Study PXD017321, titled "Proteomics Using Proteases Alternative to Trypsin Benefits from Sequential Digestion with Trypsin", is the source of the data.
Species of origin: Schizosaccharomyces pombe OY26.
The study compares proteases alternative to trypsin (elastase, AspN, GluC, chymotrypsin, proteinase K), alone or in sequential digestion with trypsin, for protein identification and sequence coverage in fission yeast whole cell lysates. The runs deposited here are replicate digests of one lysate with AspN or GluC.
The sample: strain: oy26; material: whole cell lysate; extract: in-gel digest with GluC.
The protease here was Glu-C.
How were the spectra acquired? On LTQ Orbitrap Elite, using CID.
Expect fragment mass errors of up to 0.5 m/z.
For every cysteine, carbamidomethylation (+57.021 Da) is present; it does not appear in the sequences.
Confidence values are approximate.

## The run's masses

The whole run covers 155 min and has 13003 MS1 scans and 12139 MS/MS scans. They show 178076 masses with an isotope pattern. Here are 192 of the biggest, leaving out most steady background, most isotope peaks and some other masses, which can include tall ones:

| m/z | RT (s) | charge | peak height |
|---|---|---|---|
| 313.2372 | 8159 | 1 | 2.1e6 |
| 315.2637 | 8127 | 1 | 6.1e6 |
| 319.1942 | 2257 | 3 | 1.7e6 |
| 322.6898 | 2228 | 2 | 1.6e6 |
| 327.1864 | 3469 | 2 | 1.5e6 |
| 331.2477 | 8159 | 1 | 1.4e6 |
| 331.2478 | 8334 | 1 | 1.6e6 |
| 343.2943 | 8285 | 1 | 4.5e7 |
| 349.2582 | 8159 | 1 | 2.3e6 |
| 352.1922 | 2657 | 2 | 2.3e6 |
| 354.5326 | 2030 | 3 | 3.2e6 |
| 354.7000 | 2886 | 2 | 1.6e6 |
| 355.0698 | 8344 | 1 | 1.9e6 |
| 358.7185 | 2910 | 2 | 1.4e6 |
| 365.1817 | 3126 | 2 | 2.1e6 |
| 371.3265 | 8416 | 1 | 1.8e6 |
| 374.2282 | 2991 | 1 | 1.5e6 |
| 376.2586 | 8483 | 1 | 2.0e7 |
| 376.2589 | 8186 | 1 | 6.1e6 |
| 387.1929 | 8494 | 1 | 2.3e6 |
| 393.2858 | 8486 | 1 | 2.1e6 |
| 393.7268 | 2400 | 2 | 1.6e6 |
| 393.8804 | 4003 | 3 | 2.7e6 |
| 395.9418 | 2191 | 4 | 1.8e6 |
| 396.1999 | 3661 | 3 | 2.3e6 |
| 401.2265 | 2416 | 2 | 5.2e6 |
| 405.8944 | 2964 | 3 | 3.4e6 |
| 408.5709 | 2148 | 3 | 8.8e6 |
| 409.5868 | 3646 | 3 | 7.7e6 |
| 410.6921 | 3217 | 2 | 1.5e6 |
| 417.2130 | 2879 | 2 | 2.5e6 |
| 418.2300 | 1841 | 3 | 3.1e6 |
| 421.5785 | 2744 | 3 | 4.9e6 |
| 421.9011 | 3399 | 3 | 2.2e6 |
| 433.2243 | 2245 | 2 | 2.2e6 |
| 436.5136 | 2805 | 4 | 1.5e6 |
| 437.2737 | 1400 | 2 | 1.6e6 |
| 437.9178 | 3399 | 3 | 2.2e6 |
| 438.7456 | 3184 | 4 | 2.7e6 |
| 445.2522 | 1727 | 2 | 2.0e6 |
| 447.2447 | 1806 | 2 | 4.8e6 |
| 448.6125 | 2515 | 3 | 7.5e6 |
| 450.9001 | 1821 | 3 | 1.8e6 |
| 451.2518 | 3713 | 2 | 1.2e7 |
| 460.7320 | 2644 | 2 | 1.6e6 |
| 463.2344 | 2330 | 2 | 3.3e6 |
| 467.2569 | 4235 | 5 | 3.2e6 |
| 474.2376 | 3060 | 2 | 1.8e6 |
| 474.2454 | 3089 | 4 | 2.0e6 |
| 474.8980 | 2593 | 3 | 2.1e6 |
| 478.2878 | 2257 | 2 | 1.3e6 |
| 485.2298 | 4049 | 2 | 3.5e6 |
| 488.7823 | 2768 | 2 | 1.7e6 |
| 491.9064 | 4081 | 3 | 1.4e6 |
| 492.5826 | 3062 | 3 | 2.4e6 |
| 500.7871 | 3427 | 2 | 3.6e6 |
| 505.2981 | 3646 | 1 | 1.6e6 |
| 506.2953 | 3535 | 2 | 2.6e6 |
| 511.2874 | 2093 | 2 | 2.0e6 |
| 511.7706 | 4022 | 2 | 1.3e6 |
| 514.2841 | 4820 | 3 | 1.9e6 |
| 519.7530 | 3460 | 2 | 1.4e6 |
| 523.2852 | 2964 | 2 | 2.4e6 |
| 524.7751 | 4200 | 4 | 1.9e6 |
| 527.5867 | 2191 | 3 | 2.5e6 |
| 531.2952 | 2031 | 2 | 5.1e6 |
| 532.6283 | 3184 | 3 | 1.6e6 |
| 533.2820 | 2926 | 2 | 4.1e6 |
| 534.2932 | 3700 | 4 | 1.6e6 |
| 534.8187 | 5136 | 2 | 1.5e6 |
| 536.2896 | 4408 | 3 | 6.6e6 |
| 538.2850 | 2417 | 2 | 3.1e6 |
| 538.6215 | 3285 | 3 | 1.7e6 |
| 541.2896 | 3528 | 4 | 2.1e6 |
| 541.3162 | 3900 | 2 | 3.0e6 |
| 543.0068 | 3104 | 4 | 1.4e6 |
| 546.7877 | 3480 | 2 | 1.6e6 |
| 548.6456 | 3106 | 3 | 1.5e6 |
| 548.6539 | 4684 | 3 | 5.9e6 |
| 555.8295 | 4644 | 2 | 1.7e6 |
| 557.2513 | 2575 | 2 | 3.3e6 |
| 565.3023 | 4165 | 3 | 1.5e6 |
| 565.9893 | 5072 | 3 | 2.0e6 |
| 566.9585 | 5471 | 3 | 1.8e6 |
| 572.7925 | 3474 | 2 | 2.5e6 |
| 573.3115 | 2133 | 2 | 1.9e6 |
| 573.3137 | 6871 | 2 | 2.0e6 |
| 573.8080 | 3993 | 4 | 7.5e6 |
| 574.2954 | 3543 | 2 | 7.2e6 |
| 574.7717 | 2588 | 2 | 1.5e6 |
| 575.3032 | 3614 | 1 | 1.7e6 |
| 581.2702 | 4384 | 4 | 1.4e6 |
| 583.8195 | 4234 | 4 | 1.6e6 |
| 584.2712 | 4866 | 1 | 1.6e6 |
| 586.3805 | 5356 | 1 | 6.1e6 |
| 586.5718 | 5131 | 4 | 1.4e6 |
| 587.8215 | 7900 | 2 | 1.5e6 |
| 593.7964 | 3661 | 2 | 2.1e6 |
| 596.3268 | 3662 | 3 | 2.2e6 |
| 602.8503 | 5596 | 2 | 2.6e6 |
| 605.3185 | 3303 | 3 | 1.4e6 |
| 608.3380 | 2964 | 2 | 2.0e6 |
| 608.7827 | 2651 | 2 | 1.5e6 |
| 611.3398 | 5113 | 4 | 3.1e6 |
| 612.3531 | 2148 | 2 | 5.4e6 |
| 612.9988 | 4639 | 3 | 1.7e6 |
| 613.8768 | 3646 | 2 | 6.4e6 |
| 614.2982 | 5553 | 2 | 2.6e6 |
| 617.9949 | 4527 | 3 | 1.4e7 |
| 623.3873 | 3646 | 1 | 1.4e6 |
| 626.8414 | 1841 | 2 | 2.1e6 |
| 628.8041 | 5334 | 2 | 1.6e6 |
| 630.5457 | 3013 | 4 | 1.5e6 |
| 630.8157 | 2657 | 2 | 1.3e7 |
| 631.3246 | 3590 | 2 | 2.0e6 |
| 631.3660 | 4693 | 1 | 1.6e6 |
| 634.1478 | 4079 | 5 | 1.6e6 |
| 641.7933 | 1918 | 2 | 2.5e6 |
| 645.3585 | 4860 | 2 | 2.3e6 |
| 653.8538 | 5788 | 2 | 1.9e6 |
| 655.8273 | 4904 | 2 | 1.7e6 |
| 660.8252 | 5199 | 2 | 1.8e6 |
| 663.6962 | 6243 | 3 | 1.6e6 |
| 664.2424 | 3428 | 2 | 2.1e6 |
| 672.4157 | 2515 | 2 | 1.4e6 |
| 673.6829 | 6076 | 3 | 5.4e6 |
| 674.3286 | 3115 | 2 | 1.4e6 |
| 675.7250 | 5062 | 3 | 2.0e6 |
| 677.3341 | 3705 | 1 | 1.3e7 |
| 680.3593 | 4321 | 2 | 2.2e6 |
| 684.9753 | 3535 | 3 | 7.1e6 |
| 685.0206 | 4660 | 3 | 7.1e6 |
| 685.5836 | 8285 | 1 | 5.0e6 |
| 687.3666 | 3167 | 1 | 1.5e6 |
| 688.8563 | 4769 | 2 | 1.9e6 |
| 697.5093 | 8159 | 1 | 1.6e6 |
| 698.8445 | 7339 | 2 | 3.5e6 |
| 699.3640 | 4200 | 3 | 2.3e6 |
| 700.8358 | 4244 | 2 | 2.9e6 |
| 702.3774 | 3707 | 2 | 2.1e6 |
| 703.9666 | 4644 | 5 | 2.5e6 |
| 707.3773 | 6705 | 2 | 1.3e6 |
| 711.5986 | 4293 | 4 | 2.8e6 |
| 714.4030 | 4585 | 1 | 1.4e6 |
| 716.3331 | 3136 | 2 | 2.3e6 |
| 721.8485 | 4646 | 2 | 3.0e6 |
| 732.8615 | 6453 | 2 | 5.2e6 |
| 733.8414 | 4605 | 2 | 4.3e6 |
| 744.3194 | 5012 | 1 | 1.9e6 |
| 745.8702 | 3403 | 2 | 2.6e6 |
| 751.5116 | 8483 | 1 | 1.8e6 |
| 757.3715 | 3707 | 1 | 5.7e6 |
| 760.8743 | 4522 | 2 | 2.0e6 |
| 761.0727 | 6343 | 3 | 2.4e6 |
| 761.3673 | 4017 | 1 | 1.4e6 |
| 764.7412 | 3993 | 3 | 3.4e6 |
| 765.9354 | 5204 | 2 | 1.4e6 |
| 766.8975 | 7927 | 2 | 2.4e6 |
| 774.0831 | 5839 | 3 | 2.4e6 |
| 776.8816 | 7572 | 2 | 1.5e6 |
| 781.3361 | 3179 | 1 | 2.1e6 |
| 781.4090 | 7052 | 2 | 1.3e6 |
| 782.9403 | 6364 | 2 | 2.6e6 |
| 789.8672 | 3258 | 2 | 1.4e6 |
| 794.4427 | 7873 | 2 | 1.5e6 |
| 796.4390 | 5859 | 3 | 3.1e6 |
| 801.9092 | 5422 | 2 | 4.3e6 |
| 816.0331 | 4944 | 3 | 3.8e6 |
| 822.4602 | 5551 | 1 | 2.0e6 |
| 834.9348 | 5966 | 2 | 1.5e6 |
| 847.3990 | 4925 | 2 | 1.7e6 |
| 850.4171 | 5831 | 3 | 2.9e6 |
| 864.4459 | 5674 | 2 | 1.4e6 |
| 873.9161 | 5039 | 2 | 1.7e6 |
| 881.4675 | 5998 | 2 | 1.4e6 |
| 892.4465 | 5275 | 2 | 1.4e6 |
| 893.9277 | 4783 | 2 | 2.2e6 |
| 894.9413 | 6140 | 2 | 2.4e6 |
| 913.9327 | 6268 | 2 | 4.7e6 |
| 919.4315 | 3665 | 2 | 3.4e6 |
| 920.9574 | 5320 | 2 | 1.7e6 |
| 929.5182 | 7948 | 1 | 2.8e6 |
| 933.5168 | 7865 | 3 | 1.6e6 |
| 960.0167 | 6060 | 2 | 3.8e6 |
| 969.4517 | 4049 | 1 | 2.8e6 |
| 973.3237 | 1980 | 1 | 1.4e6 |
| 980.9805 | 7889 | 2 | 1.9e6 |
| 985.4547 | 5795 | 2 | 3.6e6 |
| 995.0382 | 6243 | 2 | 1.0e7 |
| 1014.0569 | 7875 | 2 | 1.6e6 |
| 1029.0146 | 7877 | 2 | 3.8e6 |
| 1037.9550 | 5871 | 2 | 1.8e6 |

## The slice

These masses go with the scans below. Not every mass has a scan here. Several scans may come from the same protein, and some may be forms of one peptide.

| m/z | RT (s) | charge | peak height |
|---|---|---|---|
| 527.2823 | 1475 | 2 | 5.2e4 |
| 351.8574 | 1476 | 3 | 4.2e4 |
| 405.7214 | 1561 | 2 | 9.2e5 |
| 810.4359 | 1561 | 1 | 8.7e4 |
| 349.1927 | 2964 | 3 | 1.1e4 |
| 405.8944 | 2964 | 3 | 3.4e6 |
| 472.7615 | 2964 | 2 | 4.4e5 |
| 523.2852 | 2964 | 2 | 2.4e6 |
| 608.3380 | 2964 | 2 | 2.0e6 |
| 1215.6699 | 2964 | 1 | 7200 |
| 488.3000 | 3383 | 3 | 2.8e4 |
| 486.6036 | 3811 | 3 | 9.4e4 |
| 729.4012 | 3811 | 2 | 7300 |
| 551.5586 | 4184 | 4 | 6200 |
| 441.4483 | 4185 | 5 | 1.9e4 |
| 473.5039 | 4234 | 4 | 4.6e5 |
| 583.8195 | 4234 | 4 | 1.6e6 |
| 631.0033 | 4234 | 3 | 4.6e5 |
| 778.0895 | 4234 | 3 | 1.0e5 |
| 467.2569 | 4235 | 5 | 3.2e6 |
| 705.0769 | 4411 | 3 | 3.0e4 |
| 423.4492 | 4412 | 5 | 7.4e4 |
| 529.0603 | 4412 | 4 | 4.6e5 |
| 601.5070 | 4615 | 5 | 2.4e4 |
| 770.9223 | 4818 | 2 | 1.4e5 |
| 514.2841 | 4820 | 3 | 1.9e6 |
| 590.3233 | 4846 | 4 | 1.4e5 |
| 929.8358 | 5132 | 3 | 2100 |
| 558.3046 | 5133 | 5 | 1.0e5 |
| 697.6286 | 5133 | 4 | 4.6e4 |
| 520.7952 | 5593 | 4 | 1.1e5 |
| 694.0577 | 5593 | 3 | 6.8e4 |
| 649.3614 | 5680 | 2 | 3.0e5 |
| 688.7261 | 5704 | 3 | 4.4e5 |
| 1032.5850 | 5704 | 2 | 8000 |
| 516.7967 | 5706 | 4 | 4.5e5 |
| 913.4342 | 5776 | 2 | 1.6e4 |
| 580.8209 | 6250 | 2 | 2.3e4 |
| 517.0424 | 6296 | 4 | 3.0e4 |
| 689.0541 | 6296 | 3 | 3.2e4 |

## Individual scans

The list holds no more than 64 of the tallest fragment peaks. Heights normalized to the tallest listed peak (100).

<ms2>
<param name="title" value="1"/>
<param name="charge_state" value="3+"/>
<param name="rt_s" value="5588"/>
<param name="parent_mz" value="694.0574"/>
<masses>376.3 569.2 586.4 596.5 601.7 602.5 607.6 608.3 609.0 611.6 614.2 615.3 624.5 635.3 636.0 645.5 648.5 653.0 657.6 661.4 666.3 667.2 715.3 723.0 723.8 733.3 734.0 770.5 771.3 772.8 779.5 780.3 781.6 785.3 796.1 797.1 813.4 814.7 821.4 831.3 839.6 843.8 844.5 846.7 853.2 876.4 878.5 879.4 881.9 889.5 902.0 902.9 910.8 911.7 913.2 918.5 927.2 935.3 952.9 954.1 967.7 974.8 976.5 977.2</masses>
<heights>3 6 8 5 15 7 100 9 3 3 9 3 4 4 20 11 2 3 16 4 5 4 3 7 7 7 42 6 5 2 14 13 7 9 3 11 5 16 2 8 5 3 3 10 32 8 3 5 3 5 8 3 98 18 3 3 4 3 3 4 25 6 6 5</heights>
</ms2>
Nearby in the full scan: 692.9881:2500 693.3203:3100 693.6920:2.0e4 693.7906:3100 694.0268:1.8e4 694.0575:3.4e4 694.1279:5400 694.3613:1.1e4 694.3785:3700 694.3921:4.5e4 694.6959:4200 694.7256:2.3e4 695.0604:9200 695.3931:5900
Proposed sequence: KVLIAAHGNSLRALIM(+15.99)DLE
Confidence: 99%
Other candidates: -
Peak annotations: 596.5 [b6], 607.6 [b17+++], 657.6 [b13-H2O++], 734.0 [y13-H2O++], 779.5 [b15++], 853.2 [b16++], 910.8 [b17++]

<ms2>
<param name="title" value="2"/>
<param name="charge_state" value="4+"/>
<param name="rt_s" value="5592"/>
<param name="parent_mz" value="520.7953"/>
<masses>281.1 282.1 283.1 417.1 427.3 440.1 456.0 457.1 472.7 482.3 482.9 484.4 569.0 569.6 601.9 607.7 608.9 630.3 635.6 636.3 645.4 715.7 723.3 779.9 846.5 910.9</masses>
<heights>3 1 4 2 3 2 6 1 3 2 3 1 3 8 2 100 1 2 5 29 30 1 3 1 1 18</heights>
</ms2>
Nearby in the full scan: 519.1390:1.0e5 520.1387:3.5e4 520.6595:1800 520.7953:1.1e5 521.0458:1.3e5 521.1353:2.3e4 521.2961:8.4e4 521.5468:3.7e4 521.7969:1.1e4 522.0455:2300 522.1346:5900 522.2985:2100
Proposed sequence: KVLIAAHGNSLRALIM(+15.99)DLE
Confidence: 90%
Other candidates: -
Peak annotations: 607.7 [b17+++], 636.3 [y5], 645.4 [b18+++ or y18-H2O+++], 723.3 [b14++], 910.9 [b17++]

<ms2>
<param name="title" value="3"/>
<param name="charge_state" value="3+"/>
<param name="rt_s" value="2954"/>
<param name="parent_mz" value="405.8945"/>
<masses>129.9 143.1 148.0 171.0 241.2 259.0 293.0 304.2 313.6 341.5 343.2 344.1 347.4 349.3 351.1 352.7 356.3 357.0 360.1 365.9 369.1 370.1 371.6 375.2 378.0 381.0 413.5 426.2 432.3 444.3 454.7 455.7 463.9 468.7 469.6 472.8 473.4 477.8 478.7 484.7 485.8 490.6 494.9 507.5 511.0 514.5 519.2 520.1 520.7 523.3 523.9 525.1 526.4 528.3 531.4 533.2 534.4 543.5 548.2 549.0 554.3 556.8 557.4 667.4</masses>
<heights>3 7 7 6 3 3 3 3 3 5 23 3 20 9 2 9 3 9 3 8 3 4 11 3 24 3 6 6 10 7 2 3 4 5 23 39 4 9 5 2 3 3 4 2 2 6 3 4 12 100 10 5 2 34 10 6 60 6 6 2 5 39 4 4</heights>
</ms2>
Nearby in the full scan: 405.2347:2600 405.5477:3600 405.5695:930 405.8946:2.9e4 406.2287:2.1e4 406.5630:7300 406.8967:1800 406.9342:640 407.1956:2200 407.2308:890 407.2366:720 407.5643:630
Proposed sequence: GLTGDQIVKRE
Confidence: 99%
Other candidates: -
Peak annotations: 304.2 [y2], 343.2 [b7++], 349.3 [y9+++], 357.0 [b10+++], 432.3 [y3], 472.8 [y8++], 523.3 [y9++], 531.4 [y4]

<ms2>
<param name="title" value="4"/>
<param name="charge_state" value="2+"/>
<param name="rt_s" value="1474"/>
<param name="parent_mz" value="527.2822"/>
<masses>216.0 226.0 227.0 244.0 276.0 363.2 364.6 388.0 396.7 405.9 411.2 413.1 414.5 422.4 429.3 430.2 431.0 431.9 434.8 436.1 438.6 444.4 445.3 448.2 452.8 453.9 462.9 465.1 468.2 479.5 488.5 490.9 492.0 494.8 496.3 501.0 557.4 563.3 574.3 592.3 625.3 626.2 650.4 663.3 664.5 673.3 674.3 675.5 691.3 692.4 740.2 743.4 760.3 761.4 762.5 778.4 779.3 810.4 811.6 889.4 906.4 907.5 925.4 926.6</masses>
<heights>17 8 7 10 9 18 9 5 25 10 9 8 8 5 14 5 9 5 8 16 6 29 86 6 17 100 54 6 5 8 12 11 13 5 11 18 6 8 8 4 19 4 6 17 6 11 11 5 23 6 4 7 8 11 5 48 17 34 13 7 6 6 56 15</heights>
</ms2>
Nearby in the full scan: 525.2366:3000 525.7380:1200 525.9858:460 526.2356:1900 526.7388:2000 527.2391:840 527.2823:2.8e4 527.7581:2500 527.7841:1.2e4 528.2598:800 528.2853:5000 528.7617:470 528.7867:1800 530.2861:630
Proposed sequence: KDGKYVSKE
Confidence: 99%
Other candidates: -
Peak annotations: 216.0 [a2], 226.0 [b2-H2O], 244.0 [b2], 276.0 [y2], 363.2 [y3], 405.9 [y7++], 411.2 [b4-H2O], 429.3 [b4], 430.2 [b4 isotope], 453.9 [b8++], 574.3 [b5-H2O], 592.3 [b5], 625.3 [y5], 626.2 [y5 isotope], 663.3 [a6], 673.3 [b6-H2O], 674.3 [b6-NH3], 675.5 [b6-NH3 isotope], 691.3 [b6], 692.4 [b6 isotope], 760.3 [b7-H2O], 761.4 [b7-NH3], 762.5 [b7-NH3 isotope], 778.4 [b7], 779.3 [b7 isotope], 810.4 [y7], 811.6 [y7 isotope], 889.4 [b8-NH3], 906.4 [b8], 907.5 [y8-H2O], 925.4 [y8]

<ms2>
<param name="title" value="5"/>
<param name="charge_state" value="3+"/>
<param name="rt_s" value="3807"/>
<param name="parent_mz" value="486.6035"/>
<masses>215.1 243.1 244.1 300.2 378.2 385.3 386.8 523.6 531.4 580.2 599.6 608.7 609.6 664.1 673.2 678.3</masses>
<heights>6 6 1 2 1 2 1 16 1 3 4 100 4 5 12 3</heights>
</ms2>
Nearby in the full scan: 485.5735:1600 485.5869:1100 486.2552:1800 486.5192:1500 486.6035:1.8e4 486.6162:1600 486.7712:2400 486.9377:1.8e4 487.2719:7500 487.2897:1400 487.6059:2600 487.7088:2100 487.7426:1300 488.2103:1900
Proposed sequence: LEGLTGDQIVKRE
Confidence: 99%
Other candidates: -
Peak annotations: 215.1 [a2], 243.1 [b2], 300.2 [b3], 523.6 [y9++], 580.2 [y10++], 608.7 [y11++], 673.2 [y12++]

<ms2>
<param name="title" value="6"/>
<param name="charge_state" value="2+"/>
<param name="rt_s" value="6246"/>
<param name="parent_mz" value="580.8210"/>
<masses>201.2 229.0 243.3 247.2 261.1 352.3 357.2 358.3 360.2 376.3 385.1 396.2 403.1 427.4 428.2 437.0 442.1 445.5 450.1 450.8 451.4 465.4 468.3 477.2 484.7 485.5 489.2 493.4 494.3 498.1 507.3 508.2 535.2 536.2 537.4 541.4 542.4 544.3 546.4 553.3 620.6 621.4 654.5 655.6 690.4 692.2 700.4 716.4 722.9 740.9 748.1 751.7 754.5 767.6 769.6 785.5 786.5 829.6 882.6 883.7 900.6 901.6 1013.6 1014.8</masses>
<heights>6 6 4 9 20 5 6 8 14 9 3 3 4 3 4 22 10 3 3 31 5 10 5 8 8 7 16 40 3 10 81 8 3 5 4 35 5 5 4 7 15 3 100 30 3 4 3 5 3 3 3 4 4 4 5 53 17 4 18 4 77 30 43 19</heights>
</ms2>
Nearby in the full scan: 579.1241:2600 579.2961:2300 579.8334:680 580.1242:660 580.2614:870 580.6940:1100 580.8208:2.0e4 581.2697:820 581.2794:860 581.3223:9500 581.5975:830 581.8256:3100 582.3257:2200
Proposed sequence: SLRALIMDLE
Confidence: 99%
Other candidates: -
Peak annotations: 201.2 [b2], 243.3 [y2-H2O], 261.1 [y2], 357.2 [b3], 376.3 [y3], 428.2 [b4], 450.8 [b8++], 489.2 [y4-H2O], 507.3 [y4], 508.2 [y4 isotope], 541.4 [b5], 542.4 [b5 isotope], 654.5 [b6], 655.6 [b6 isotope], 767.6 [b7-H2O], 785.5 [b7], 786.5 [b7 isotope], 882.6 [b8-H2O], 883.7 [b8-H2O isotope], 900.6 [b8], 901.6 [b8 isotope], 1013.6 [b9], 1014.8 [b9 isotope]

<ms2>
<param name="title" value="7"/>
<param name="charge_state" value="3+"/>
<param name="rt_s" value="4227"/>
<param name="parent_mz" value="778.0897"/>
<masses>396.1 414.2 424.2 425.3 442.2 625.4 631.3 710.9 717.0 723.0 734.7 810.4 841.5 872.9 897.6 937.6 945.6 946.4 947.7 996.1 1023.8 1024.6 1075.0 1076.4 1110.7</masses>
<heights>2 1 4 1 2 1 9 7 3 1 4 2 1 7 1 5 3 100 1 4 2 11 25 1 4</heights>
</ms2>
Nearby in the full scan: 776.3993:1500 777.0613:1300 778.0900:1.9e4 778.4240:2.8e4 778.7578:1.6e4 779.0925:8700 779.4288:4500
Proposed sequence: LATGVPIVYHLDKDGKYVSKE
Confidence: 90%
Other candidates: -
Peak annotations: 424.2 [b5-H2O], 425.3 [b5-H2O isotope], 631.3 [y16+++ or b12-H2O++], 717.0 [y19+++], 946.4 [y16++], 1075.0 [y19++]

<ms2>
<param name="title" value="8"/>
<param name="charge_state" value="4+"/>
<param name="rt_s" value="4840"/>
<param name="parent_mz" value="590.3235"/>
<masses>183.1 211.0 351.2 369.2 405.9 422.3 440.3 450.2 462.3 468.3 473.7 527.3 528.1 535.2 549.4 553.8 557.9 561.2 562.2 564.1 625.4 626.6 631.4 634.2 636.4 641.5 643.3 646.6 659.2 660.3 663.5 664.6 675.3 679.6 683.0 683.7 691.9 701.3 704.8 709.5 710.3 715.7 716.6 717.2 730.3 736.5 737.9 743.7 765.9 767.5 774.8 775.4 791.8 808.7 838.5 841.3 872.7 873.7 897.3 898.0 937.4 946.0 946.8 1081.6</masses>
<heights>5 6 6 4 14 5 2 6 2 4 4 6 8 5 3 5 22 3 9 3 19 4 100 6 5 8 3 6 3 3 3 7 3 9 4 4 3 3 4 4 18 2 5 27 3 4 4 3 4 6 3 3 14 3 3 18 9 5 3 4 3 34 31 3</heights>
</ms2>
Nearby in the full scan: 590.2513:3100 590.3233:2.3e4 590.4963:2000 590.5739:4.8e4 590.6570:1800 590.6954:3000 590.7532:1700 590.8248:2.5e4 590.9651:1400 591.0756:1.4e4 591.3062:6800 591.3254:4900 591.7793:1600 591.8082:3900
Proposed sequence: (+26.02)-LATGVPIVYHLDKDGKYVSKE
Confidence: 75%
Other candidates: -
Peak annotations: 183.1 [a2], 211.0 [b2], 351.2 [b4-H2O], 369.2 [b4], 405.9 [y7++], 450.2 [b5-H2O], 462.3 [y4], 468.3 [b5], 528.1 [y13+++], 625.4 [y5], 631.4 [y16+++], 641.5 [y11++], 710.3 [y12++], 791.8 [y13++], 841.3 [y14++], 946.0 [y16++]

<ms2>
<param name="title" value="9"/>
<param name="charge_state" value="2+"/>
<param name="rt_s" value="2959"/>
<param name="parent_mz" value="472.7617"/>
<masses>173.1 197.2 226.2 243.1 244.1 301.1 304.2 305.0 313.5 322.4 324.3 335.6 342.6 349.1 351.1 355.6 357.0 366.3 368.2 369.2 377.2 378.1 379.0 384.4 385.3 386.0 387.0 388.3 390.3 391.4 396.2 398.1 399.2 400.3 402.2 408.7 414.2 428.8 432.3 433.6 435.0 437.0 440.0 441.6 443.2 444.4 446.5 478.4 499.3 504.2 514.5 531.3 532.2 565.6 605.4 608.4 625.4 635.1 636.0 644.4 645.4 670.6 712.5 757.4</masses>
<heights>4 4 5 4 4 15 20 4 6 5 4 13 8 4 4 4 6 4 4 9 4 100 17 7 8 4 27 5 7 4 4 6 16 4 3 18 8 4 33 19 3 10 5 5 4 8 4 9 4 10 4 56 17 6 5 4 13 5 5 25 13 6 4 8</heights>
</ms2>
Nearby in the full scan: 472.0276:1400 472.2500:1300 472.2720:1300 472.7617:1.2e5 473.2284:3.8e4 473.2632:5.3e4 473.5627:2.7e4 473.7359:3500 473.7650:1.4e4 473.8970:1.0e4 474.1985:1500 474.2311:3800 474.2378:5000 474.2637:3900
Compared with scan 3, this peptide measures about 271.15 Da lighter. The two peak together, so the shorter may have broken off the longer in the ion source. Shared peaks include scan 3's y2, y3 and y4.
Proposed sequence: GDQIVKRE
Confidence: 99%
Other candidates: -
Peak annotations: 173.1 [b2], 301.1 [b3], 304.2 [y2], 387.0 [y6++], 396.2 [b4-H2O], 399.2 [b7++], 414.2 [b4], 432.3 [y3], 444.4 [y7++], 531.3 [y4], 532.2 [y4 isotope], 644.4 [y5], 645.4 [y5 isotope]

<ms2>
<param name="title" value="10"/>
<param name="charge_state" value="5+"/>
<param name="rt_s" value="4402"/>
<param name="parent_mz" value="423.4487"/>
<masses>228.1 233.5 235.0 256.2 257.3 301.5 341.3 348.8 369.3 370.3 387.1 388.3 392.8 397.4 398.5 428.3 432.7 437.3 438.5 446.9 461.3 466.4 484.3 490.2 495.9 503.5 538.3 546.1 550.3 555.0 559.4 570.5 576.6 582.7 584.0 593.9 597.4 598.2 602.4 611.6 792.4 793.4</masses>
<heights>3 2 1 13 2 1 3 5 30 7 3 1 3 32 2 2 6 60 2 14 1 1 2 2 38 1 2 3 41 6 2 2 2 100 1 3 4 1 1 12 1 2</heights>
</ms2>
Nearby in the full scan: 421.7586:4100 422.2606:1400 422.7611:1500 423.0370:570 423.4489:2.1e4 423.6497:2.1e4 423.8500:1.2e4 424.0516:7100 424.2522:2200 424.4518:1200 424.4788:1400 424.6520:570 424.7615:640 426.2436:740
Proposed sequence: RVLPYYKSTIVPHILKGE
Confidence: 99%
Other candidates: -
Peak annotations: 228.1 [a2], 256.2 [b2], 341.3 [a3], 348.8 [y6++], 369.3 [b3], 370.3 [b3 isotope], 428.3 [y4-H2O], 446.9 [y8++], 495.9 [y13+++], 550.3 [y14+++], 555.0 [b9++], 559.4 [y5], 582.7 [y15+++], 597.4 [y11++], 611.6 [b10++], 793.4 [y7]

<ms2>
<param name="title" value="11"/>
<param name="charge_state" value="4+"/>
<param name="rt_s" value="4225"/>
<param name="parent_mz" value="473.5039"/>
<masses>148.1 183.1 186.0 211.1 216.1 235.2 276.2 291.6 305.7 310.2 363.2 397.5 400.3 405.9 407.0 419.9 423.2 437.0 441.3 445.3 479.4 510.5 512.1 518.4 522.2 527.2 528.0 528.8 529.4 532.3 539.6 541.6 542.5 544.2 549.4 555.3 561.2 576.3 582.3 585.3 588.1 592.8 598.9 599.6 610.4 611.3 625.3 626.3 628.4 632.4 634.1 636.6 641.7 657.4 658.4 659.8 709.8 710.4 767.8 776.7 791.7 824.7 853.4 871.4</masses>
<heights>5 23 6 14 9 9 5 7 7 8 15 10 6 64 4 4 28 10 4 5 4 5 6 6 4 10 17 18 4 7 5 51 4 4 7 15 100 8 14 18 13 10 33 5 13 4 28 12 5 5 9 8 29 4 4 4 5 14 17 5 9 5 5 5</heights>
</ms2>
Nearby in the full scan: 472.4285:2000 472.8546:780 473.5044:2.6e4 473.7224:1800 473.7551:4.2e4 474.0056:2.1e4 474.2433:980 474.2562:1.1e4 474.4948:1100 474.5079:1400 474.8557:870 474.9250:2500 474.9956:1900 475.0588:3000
Relative to scan 4, the neutral mass is about 837.44 Da heavier. Shared peaks include that scan's y2, y3, y5 and y7++.
Proposed sequence: PIVYHLDKDGKYVSKE
Confidence: 99%
Other candidates: -
Peak annotations: 148.1 [y1], 183.1 [a2], 211.1 [b2], 276.2 [y2], 310.2 [b3], 363.2 [y3], 405.9 [y7++], 423.2 [b11+++], 527.2 [y9++], 541.6 [b9++], 561.2 [y14+++], 582.3 [b15+++ or a5], 585.3 [y10++], 598.9 [y15+++], 610.4 [b5], 611.3 [b5 isotope], 625.3 [y5], 626.3 [y5 isotope], 634.1 [b11++], 641.7 [y11++], 791.7 [y13++]

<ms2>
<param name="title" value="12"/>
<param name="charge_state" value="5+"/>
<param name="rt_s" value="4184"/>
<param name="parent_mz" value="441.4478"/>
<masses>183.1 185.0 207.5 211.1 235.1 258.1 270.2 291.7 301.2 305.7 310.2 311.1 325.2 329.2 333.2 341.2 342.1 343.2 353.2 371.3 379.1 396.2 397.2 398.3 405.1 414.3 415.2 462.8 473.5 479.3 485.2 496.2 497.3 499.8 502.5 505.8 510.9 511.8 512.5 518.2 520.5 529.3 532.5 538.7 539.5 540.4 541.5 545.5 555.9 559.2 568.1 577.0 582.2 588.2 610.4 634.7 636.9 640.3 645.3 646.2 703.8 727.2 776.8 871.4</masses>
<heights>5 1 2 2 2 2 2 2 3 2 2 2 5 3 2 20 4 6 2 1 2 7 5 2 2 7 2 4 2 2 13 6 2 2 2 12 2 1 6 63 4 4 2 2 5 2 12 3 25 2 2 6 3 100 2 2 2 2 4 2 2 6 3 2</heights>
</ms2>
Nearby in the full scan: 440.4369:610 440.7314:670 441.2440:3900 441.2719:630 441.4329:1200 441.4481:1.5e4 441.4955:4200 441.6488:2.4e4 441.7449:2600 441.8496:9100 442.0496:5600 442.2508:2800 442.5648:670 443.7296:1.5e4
Proposed sequence: LATGVPIVYHLDKDGKYVSK
Confidence: 99%
Other candidates: -
Peak annotations: 325.2 [b4-H2O], 341.2 [y6++], 343.2 [b4], 485.2 [y12+++], 496.2 [y4], 497.3 [y4 isotope], 518.2 [y13+++], 539.5 [b6], 540.4 [b6 isotope], 555.9 [y14+++], 577.0 [y10++], 588.2 [y15+++]

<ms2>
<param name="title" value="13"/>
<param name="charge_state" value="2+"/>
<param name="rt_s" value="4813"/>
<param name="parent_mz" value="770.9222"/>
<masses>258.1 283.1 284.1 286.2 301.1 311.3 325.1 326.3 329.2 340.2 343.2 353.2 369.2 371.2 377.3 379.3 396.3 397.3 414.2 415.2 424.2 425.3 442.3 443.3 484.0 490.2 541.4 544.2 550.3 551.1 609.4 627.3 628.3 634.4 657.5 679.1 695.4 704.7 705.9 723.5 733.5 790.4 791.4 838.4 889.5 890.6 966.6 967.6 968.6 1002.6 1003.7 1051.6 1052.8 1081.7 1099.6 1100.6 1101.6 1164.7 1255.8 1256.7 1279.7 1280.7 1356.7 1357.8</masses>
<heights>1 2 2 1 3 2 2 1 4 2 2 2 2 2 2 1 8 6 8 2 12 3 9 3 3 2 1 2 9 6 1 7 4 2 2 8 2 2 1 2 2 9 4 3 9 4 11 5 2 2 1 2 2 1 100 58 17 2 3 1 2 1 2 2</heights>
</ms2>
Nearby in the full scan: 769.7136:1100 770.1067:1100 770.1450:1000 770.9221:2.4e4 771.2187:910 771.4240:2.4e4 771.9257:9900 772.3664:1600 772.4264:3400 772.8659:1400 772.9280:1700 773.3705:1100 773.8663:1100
Proposed sequence: LATGVPIVYHLDKD
Confidence: 99%
Other candidates: -
Peak annotations: 377.3 [y3], 414.2 [a5], 424.2 [b5-H2O], 442.3 [b5], 443.3 [b5 isotope], 490.2 [y4], 550.3 [y9++], 627.3 [y5], 790.4 [y6], 791.4 [y6 isotope], 889.5 [y7], 890.6 [y7 isotope], 1002.6 [y8], 1003.7 [y8 isotope], 1051.6 [b10], 1099.6 [y9], 1100.6 [y9 isotope], 1164.7 [b11], 1255.8 [y11], 1256.7 [y11 isotope], 1279.7 [b12], 1280.7 [b12 isotope]

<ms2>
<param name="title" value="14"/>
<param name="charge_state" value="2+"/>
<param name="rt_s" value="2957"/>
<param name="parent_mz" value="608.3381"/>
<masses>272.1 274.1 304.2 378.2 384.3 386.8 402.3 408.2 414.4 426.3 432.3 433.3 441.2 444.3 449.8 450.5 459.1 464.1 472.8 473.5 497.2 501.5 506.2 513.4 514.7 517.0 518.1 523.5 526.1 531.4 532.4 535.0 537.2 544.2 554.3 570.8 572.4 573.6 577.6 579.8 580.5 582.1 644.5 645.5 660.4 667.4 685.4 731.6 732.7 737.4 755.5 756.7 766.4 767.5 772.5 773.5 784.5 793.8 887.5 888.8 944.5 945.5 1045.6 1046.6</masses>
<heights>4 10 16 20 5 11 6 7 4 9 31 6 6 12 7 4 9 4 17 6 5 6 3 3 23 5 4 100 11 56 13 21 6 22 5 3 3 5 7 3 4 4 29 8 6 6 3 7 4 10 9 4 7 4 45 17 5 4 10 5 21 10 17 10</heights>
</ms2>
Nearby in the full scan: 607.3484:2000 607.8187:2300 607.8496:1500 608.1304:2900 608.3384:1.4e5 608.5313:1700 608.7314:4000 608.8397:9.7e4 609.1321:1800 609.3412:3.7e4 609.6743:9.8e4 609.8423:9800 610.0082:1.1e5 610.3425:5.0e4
Same neutral mass as scan 3, at another charge and at about the same time. Recurring here: that scan's y2, y3, y4, y8++ and y9++.
Proposed sequence: GLTGDQIVKRE
Confidence: 99%
Other candidates: -
Peak annotations: 272.1 [b3], 304.2 [y2], 386.8 [y6++], 414.4 [y3-H2O], 426.3 [b5-H2O], 432.3 [y3], 433.3 [y3 isotope], 444.3 [b5], 472.8 [y8++], 513.4 [y4-H2O], 523.5 [y9++], 531.4 [y4], 532.4 [y4 isotope], 535.0 [b10++], 554.3 [b6-H2O], 572.4 [b6], 644.5 [y5], 645.5 [y5 isotope], 667.4 [b7-H2O], 685.4 [b7], 755.5 [y6-NH3], 766.4 [b8-H2O], 772.5 [y6], 773.5 [y6 isotope], 784.5 [b8], 887.5 [y7], 944.5 [y8], 945.5 [y8 isotope], 1045.6 [y9], 1046.6 [y9 isotope]

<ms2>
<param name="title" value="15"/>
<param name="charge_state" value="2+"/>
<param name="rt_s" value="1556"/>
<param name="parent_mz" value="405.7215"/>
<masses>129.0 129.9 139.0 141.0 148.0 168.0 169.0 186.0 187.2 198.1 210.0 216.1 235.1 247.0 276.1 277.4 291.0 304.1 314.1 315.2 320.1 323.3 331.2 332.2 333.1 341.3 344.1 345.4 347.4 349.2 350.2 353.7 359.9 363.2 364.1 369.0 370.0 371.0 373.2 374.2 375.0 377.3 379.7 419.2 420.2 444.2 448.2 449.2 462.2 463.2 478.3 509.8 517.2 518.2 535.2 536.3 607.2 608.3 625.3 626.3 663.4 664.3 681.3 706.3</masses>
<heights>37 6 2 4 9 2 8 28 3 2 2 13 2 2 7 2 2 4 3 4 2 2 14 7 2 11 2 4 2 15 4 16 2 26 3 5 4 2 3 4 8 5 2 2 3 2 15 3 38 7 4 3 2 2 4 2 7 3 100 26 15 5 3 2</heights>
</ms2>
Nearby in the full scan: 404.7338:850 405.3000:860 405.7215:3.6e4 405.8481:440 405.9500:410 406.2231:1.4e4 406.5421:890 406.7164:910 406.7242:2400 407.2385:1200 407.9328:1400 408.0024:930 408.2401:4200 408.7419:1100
Compared with scan 4, the neutral mass is about 243.12 Da lighter. Shared peaks include scan 4's y2, y3 and y5. Shifted by that mass: scan 4's b4 to 186.0 (b2 here), b5 to 349.2 (b3 here), b6 to 448.2 (b4 here), b7 to 535.2 (b5 here), b8 to 663.4 (b6 here).
Proposed sequence: GKYVSKE
Confidence: 99%
Other candidates: -
Peak annotations: 148.0 [y1], 169.0 [b2-NH3], 186.0 [b2], 276.1 [y2], 331.2 [b3-H2O], 349.2 [b3], 350.2 [b3 isotope], 363.2 [y3], 364.1 [y3 isotope], 420.2 [a4], 444.2 [y4-H2O], 448.2 [b4], 449.2 [b4 isotope], 462.2 [y4], 463.2 [y4 isotope], 517.2 [b5-H2O], 535.2 [b5], 536.3 [b5 isotope], 607.2 [y5-H2O], 625.3 [y5], 626.3 [y5 isotope], 663.4 [b6], 664.3 [b6 isotope]

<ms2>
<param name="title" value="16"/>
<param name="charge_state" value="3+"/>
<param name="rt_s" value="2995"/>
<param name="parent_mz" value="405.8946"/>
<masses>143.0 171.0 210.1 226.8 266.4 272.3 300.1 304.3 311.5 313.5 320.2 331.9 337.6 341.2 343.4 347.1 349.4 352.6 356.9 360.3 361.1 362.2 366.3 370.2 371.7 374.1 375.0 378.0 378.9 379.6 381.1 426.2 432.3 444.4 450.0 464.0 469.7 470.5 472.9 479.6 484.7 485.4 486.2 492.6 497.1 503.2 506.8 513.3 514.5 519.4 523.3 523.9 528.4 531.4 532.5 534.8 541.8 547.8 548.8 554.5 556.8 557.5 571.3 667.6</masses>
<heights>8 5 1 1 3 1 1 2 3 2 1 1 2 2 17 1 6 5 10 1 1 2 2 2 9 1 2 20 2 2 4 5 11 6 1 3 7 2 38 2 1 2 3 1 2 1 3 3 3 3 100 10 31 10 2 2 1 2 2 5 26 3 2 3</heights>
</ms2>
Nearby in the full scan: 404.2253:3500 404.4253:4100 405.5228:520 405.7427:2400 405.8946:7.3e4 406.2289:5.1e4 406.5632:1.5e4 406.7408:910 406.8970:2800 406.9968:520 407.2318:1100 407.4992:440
The same precursor as scan 3. The peaks in common include scan 3's b7++, b10+++, y2, y3, y4, y8++ and y9++.
Proposed sequence: GLTGDQIVKRE
Confidence: 99%
Other candidates: -
Peak annotations: 171.0 [b2], 304.3 [y2], 343.4 [b7++], 356.9 [b10+++], 378.0 [y6-H2O++], 432.3 [y3], 472.9 [y8++], 513.3 [y4-H2O], 523.3 [y9++], 531.4 [y4], 532.5 [y4 isotope], 534.8 [b10++]

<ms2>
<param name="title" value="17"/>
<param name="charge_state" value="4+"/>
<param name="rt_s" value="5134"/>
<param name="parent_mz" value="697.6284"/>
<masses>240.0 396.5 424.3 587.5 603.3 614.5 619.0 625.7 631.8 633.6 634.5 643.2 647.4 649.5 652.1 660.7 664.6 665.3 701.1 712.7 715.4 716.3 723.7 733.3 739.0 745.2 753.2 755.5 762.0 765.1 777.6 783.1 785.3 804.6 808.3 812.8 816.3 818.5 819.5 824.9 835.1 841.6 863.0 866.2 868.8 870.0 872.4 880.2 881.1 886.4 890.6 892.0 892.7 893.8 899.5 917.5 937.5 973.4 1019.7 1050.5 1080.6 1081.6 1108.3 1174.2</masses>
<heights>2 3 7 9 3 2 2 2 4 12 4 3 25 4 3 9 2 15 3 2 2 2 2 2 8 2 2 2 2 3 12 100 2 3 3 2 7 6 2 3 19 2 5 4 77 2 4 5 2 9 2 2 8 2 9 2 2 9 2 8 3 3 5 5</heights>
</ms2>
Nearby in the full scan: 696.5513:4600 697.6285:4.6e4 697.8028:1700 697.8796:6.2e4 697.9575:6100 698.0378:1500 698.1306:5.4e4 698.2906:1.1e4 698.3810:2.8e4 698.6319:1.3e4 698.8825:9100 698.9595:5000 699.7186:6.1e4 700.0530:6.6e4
Against scan 12, this peptide measures about 584.28 Da heavier. Shifted by that mass, divided by the ion's charge: that scan's y4 to 1080.6 (y9 here), y6++ to 633.6 (y11++ here), y15+++ to 783.1 (y20+++ here).
Proposed sequence: LATGVPIVYHLDKDGKYVSKELIDN
Confidence: 99%
Other candidates: -
Peak annotations: 424.3 [b5-H2O], 603.3 [y5], 633.6 [y11++], 783.1 [y20+++], 818.5 [y7], 819.5 [y7 isotope], 835.1 [y22+++], 868.8 [y23+++ or y15++], 899.5 [y8-H2O], 917.5 [y8], 1080.6 [y9]

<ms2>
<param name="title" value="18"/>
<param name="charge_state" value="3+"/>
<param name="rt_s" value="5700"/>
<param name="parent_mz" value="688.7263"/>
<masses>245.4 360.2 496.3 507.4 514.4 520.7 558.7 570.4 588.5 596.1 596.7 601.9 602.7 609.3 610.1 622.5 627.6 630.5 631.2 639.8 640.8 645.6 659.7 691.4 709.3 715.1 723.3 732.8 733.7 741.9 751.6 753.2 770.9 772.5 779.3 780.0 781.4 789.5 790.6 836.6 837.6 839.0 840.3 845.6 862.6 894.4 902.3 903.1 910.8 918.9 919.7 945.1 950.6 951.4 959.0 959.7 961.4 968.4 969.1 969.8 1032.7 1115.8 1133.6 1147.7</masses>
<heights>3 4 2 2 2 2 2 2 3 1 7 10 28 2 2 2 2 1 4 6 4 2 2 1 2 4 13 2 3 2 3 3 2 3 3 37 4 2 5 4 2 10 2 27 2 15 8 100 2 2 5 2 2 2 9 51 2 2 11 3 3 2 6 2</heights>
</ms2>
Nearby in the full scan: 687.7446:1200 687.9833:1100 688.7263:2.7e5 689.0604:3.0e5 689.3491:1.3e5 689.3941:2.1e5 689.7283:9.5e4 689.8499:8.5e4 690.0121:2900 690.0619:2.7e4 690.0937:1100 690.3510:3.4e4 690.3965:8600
Proposed sequence: KVLIAAHGNSLRALIMDLE
Confidence: 99%
Other candidates: -
Peak annotations: 496.3 [b10++], 723.3 [b14++], 772.5 [b8-H2O], 780.0 [b15++], 790.6 [b8], 894.4 [b17-NH3++], 918.9 [y17++], 959.0 [b18++]

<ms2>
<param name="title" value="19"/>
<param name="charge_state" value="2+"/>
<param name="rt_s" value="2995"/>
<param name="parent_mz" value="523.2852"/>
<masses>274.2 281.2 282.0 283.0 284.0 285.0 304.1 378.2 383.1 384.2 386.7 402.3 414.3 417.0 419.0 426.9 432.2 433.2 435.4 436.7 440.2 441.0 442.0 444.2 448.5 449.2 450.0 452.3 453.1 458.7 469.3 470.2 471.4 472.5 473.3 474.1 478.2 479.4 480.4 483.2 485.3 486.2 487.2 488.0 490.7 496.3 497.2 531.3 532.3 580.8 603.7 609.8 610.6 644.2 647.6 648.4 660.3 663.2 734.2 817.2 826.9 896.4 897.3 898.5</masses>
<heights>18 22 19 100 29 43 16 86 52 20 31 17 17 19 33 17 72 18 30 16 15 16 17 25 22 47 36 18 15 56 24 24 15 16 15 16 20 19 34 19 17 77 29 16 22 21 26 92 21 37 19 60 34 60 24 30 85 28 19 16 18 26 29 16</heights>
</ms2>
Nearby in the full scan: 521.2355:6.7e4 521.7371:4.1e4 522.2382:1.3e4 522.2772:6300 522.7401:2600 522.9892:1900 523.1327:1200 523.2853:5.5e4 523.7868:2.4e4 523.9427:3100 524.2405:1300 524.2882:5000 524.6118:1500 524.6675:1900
Relative to scan 9, this peptide measures about 101.05 Da heavier. The two peak together, so the shorter may have broken off the longer in the ion source. Recurring here: that scan's y2, y3, y4, y5, y6++ and y7++. Moved by the same mass: that scan's b2 to 274.2 (b3 here).
Proposed sequence: TGDQIVKRE
Confidence: 99%
Other candidates: -
Peak annotations: 274.2 [b3], 304.1 [y2], 386.7 [y6++], 432.2 [y3], 433.2 [y3 isotope], 444.2 [y7++], 497.2 [b5-H2O], 531.3 [y4], 532.3 [y4 isotope], 644.2 [y5]

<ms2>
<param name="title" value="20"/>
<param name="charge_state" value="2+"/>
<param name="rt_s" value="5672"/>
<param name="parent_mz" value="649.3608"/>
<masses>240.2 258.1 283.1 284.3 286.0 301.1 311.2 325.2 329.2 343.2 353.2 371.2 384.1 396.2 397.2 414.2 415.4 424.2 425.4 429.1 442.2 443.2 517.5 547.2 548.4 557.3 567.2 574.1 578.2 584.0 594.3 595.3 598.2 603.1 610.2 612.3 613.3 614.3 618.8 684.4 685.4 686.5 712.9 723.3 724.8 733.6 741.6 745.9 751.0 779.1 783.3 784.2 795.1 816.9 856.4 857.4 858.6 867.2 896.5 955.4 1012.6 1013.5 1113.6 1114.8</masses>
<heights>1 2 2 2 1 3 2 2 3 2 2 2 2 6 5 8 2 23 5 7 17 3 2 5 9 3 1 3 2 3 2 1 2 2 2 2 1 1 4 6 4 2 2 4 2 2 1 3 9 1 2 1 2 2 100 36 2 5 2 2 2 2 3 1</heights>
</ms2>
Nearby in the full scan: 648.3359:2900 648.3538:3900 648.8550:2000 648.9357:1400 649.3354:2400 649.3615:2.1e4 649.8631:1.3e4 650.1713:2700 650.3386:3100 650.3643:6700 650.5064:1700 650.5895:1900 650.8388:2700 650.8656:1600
Against scan 13, the neutral mass is about 243.12 Da lighter. The peaks in common include that scan's b5. Moved by the same mass: that scan's y5 to 384.1 (y3 here), y6 to 547.2 (y4 here), y9 to 856.4 (y7 here).
Proposed sequence: LATGVPIVYHLD
Confidence: 99%
Other candidates: -
Peak annotations: 325.2 [b4-H2O], 371.2 [y6-H2O++], 384.1 [y3], 414.2 [a5], 424.2 [b5-H2O], 425.4 [b5-H2O isotope], 442.2 [b5], 443.2 [b5 isotope], 547.2 [y4], 548.4 [y10-H2O++], 557.3 [y10++], 856.4 [y7], 857.4 [y7 isotope], 955.4 [y8], 1113.6 [y10], 1114.8 [y10 isotope]

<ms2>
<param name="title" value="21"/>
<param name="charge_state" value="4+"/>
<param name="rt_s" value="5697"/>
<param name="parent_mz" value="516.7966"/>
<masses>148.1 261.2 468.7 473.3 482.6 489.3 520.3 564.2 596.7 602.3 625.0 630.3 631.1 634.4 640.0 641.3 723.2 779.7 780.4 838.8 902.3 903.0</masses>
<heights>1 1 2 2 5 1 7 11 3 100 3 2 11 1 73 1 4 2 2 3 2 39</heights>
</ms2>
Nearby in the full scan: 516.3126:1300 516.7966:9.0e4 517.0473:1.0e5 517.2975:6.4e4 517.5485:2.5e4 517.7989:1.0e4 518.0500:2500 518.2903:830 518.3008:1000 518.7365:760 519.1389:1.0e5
Relative to scan 1, this peptide measures about 15.99 Da lighter. The peaks in common include scan 1's b6 and b15++. Moved by the same mass, divided by the ion's charge: that scan's b17++ to 903.0.
Proposed sequence: KVLIAAHGNSLRALIMDLE
Confidence: 90%
Other candidates: -
Peak annotations: 148.1 [y1], 482.6 [b14+++], 520.3 [b15+++], 596.7 [b6], 602.3 [b17+++ or y5-H2O], 631.1 [b12++], 640.0 [b18+++], 723.2 [b14++], 779.7 [b15++], 903.0 [b17++]

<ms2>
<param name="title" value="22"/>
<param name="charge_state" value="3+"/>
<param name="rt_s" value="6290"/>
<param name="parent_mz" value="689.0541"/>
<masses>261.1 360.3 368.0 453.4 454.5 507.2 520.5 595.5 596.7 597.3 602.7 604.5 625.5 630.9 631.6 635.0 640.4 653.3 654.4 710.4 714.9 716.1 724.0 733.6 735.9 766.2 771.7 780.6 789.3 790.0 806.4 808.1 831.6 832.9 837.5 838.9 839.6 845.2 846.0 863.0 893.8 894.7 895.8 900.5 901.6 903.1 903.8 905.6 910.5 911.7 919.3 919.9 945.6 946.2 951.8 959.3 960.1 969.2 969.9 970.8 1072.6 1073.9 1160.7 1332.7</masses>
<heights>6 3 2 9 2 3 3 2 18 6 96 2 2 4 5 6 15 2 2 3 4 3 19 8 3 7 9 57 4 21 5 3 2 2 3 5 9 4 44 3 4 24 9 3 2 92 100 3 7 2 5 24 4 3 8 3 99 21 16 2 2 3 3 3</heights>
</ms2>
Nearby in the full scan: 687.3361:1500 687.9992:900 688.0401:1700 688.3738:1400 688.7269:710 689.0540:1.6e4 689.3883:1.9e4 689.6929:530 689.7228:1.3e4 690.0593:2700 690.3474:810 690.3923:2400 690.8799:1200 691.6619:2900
Against scan 6, the neutral mass is about 904.51 Da heavier. Recurring here: scan 6's y2 and y4. Moved by the same mass, divided by the ion's charge: that scan's b8++ to 903.1 (b17++ here).
Proposed sequence: KVLIAAHGN(+0.98)SLRALIMDLE
Confidence: 90%
Other candidates: -
Peak annotations: 261.1 [y2], 453.4 [b9++], 507.2 [y4], 596.7 [b6 or b17-H2O+++], 602.7 [b17+++], 631.6 [b12++], 640.4 [b18+++], 806.4 [y15++], 863.0 [y16++], 903.1 [b17++], 905.6 [b9], 919.9 [y17++], 969.2 [y18++], 1073.9 [y9], 1160.7 [y10]

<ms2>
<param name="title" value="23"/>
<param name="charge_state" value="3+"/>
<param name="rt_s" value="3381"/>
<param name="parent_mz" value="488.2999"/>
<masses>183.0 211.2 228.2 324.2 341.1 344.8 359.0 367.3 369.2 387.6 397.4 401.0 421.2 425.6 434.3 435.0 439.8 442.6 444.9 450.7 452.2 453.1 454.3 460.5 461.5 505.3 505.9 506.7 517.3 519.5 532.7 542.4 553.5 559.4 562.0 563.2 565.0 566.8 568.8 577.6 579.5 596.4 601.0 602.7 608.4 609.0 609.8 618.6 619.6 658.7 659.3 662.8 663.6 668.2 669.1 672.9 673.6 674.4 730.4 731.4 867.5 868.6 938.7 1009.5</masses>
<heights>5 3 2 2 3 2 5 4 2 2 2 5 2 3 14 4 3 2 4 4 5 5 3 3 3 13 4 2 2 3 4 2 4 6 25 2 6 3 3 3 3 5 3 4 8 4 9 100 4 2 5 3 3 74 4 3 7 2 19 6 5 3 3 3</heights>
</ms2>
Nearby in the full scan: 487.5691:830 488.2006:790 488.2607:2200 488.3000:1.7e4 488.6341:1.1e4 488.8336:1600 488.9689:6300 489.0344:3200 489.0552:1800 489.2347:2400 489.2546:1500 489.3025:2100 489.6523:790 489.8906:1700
Relative to scan 22, this peptide measures about 602.26 Da lighter. Moved by the same mass, divided by the ion's charge: that scan's y15++ to 505.3 (y10++ here), y16++ to 562.0 (y11++ here), y17++ to 618.6 (y12++ here), y18++ to 668.2 (y13++ here).
Proposed sequence: KVLIAAHGNSLRAL
Confidence: 99%
Other candidates: -
Peak annotations: 228.2 [b2], 324.2 [b3-NH3], 367.3 [b7++], 434.3 [y8++], 505.3 [y10++], 559.4 [y5], 562.0 [y11++], 596.4 [b6], 609.8 [y12-H2O++ or y12-NH3++], 618.6 [y12++], 668.2 [y13++], 730.4 [y7], 731.4 [y7 isotope], 867.5 [y8], 868.6 [y8 isotope], 1009.5 [y10]

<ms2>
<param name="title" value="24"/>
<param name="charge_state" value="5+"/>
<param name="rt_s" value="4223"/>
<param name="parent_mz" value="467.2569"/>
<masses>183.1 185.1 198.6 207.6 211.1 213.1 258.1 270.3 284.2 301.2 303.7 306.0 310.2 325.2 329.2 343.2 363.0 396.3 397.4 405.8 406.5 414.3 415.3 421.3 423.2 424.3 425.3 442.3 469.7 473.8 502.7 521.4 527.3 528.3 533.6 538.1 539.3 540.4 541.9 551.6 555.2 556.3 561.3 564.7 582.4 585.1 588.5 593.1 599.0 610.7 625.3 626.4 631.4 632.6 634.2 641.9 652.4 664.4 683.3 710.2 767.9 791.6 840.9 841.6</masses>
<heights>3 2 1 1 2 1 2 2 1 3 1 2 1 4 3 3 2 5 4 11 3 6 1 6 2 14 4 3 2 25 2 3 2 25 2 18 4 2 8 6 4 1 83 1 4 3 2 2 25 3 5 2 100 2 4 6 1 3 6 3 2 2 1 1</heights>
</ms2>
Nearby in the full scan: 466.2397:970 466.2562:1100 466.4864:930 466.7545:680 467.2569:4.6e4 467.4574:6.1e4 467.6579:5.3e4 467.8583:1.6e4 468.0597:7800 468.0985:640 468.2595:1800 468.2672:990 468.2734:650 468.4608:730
Compared with scan 12, this peptide measures about 129.05 Da heavier. Recurring here: that scan's b4. Shifted by that mass, divided by the ion's charge: that scan's y4 to 625.3 (y5 here), y6++ to 405.8 (y7++ here), y12+++ to 528.3 (y13+++ here), y13+++ to 561.3 (y14+++ here), y14+++ to 599.0 (y15+++ here).
Proposed sequence: LATGVPIVYHLDKDGKYVSKE
Confidence: 99%
Other candidates: -
Peak annotations: 325.2 [b4-H2O], 343.2 [b4], 405.8 [y7++], 424.3 [b5-H2O], 425.3 [b5-H2O isotope], 442.3 [b5], 473.8 [y12+++], 528.3 [y13+++], 561.3 [y14+++], 585.1 [y10++], 599.0 [y15+++], 625.3 [y5], 626.4 [y5 isotope], 631.4 [y16+++ or b12-H2O++]

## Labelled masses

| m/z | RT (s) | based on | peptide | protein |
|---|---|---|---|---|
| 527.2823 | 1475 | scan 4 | KDGKYVSKE | gpm1 |
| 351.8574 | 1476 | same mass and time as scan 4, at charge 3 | KDGKYVSKE | gpm1 |
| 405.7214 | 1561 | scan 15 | GKYVSKE | gpm1 |
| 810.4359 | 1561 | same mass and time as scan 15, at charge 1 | GKYVSKE | gpm1 |
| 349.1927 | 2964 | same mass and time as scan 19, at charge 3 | TGDQIVKRE | gpm1 |
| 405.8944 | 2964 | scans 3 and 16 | GLTGDQIVKRE | gpm1 |
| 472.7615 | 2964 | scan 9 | GDQIVKRE | gpm1 |
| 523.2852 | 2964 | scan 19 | TGDQIVKRE | gpm1 |
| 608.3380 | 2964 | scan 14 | GLTGDQIVKRE | gpm1 |
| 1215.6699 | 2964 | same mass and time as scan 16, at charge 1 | GLTGDQIVKRE | gpm1 |
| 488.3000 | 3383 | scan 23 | KVLIAAHGNSLRAL | gpm1 |
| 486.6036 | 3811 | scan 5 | LEGLTGDQIVKRE | gpm1 |
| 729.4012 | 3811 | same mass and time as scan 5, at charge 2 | LEGLTGDQIVKRE | gpm1 |
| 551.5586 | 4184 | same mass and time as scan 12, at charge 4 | LATGVPIVYHLDKDGKYVSK | gpm1 |
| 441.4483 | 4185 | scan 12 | LATGVPIVYHLDKDGKYVSK | gpm1 |
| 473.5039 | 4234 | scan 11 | PIVYHLDKDGKYVSKE | gpm1 |
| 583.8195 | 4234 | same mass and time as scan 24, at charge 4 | LATGVPIVYHLDKDGKYVSKE | gpm1 |
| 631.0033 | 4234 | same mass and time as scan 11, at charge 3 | PIVYHLDKDGKYVSKE | gpm1 |
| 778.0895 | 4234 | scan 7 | LATGVPIVYHLDKDGKYVSKE | gpm1 |
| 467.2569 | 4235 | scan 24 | LATGVPIVYHLDKDGKYVSKE | gpm1 |
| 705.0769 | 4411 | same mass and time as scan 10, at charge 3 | RVLPYYKSTIVPHILKGE | gpm1 |
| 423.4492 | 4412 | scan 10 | RVLPYYKSTIVPHILKGE | gpm1 |
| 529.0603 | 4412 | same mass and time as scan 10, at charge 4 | RVLPYYKSTIVPHILKGE | gpm1 |
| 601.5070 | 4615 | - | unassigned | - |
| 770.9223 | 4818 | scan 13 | LATGVPIVYHLDKD | gpm1 |
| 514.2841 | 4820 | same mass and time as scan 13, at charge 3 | LATGVPIVYHLDKD | gpm1 |
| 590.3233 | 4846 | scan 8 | (+26.02)-LATGVPIVYHLDKDGKYVSKE (uncertain) | gpm1, if the peptide is right |
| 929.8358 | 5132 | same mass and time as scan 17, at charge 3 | LATGVPIVYHLDKDGKYVSKELIDN | gpm1 |
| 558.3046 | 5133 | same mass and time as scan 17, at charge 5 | LATGVPIVYHLDKDGKYVSKELIDN | gpm1 |
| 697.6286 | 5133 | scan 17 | LATGVPIVYHLDKDGKYVSKELIDN | gpm1 |
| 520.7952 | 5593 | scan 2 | KVLIAAHGNSLRALIM(+15.99)DLE | gpm1 |
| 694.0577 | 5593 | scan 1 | KVLIAAHGNSLRALIM(+15.99)DLE | gpm1 |
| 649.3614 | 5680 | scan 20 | LATGVPIVYHLD | gpm1 |
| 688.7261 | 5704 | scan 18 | KVLIAAHGNSLRALIMDLE | gpm1 |
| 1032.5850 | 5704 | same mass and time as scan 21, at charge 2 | KVLIAAHGNSLRALIMDLE | gpm1 |
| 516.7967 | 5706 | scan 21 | KVLIAAHGNSLRALIMDLE | gpm1 |
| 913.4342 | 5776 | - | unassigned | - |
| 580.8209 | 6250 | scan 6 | SLRALIMDLE | gpm1 |
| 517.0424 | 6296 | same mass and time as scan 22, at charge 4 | KVLIAAHGN(+0.98)SLRALIMDLE | gpm1 |
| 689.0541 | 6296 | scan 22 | KVLIAAHGN(+0.98)SLRALIMDLE | gpm1 |

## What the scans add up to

- Scans 1, 2, 3, 4, 5, 6, 7, 9, 10, 11, 12, 13, 14, 15, 16, 17, 18, 19, 20, 21, 22, 23 and 24: 16 peptides of Phosphoglycerate mutase (gpm1, P36623). These scans cover residues 139-211 of its 211 residues. Scan 8 may belong here too.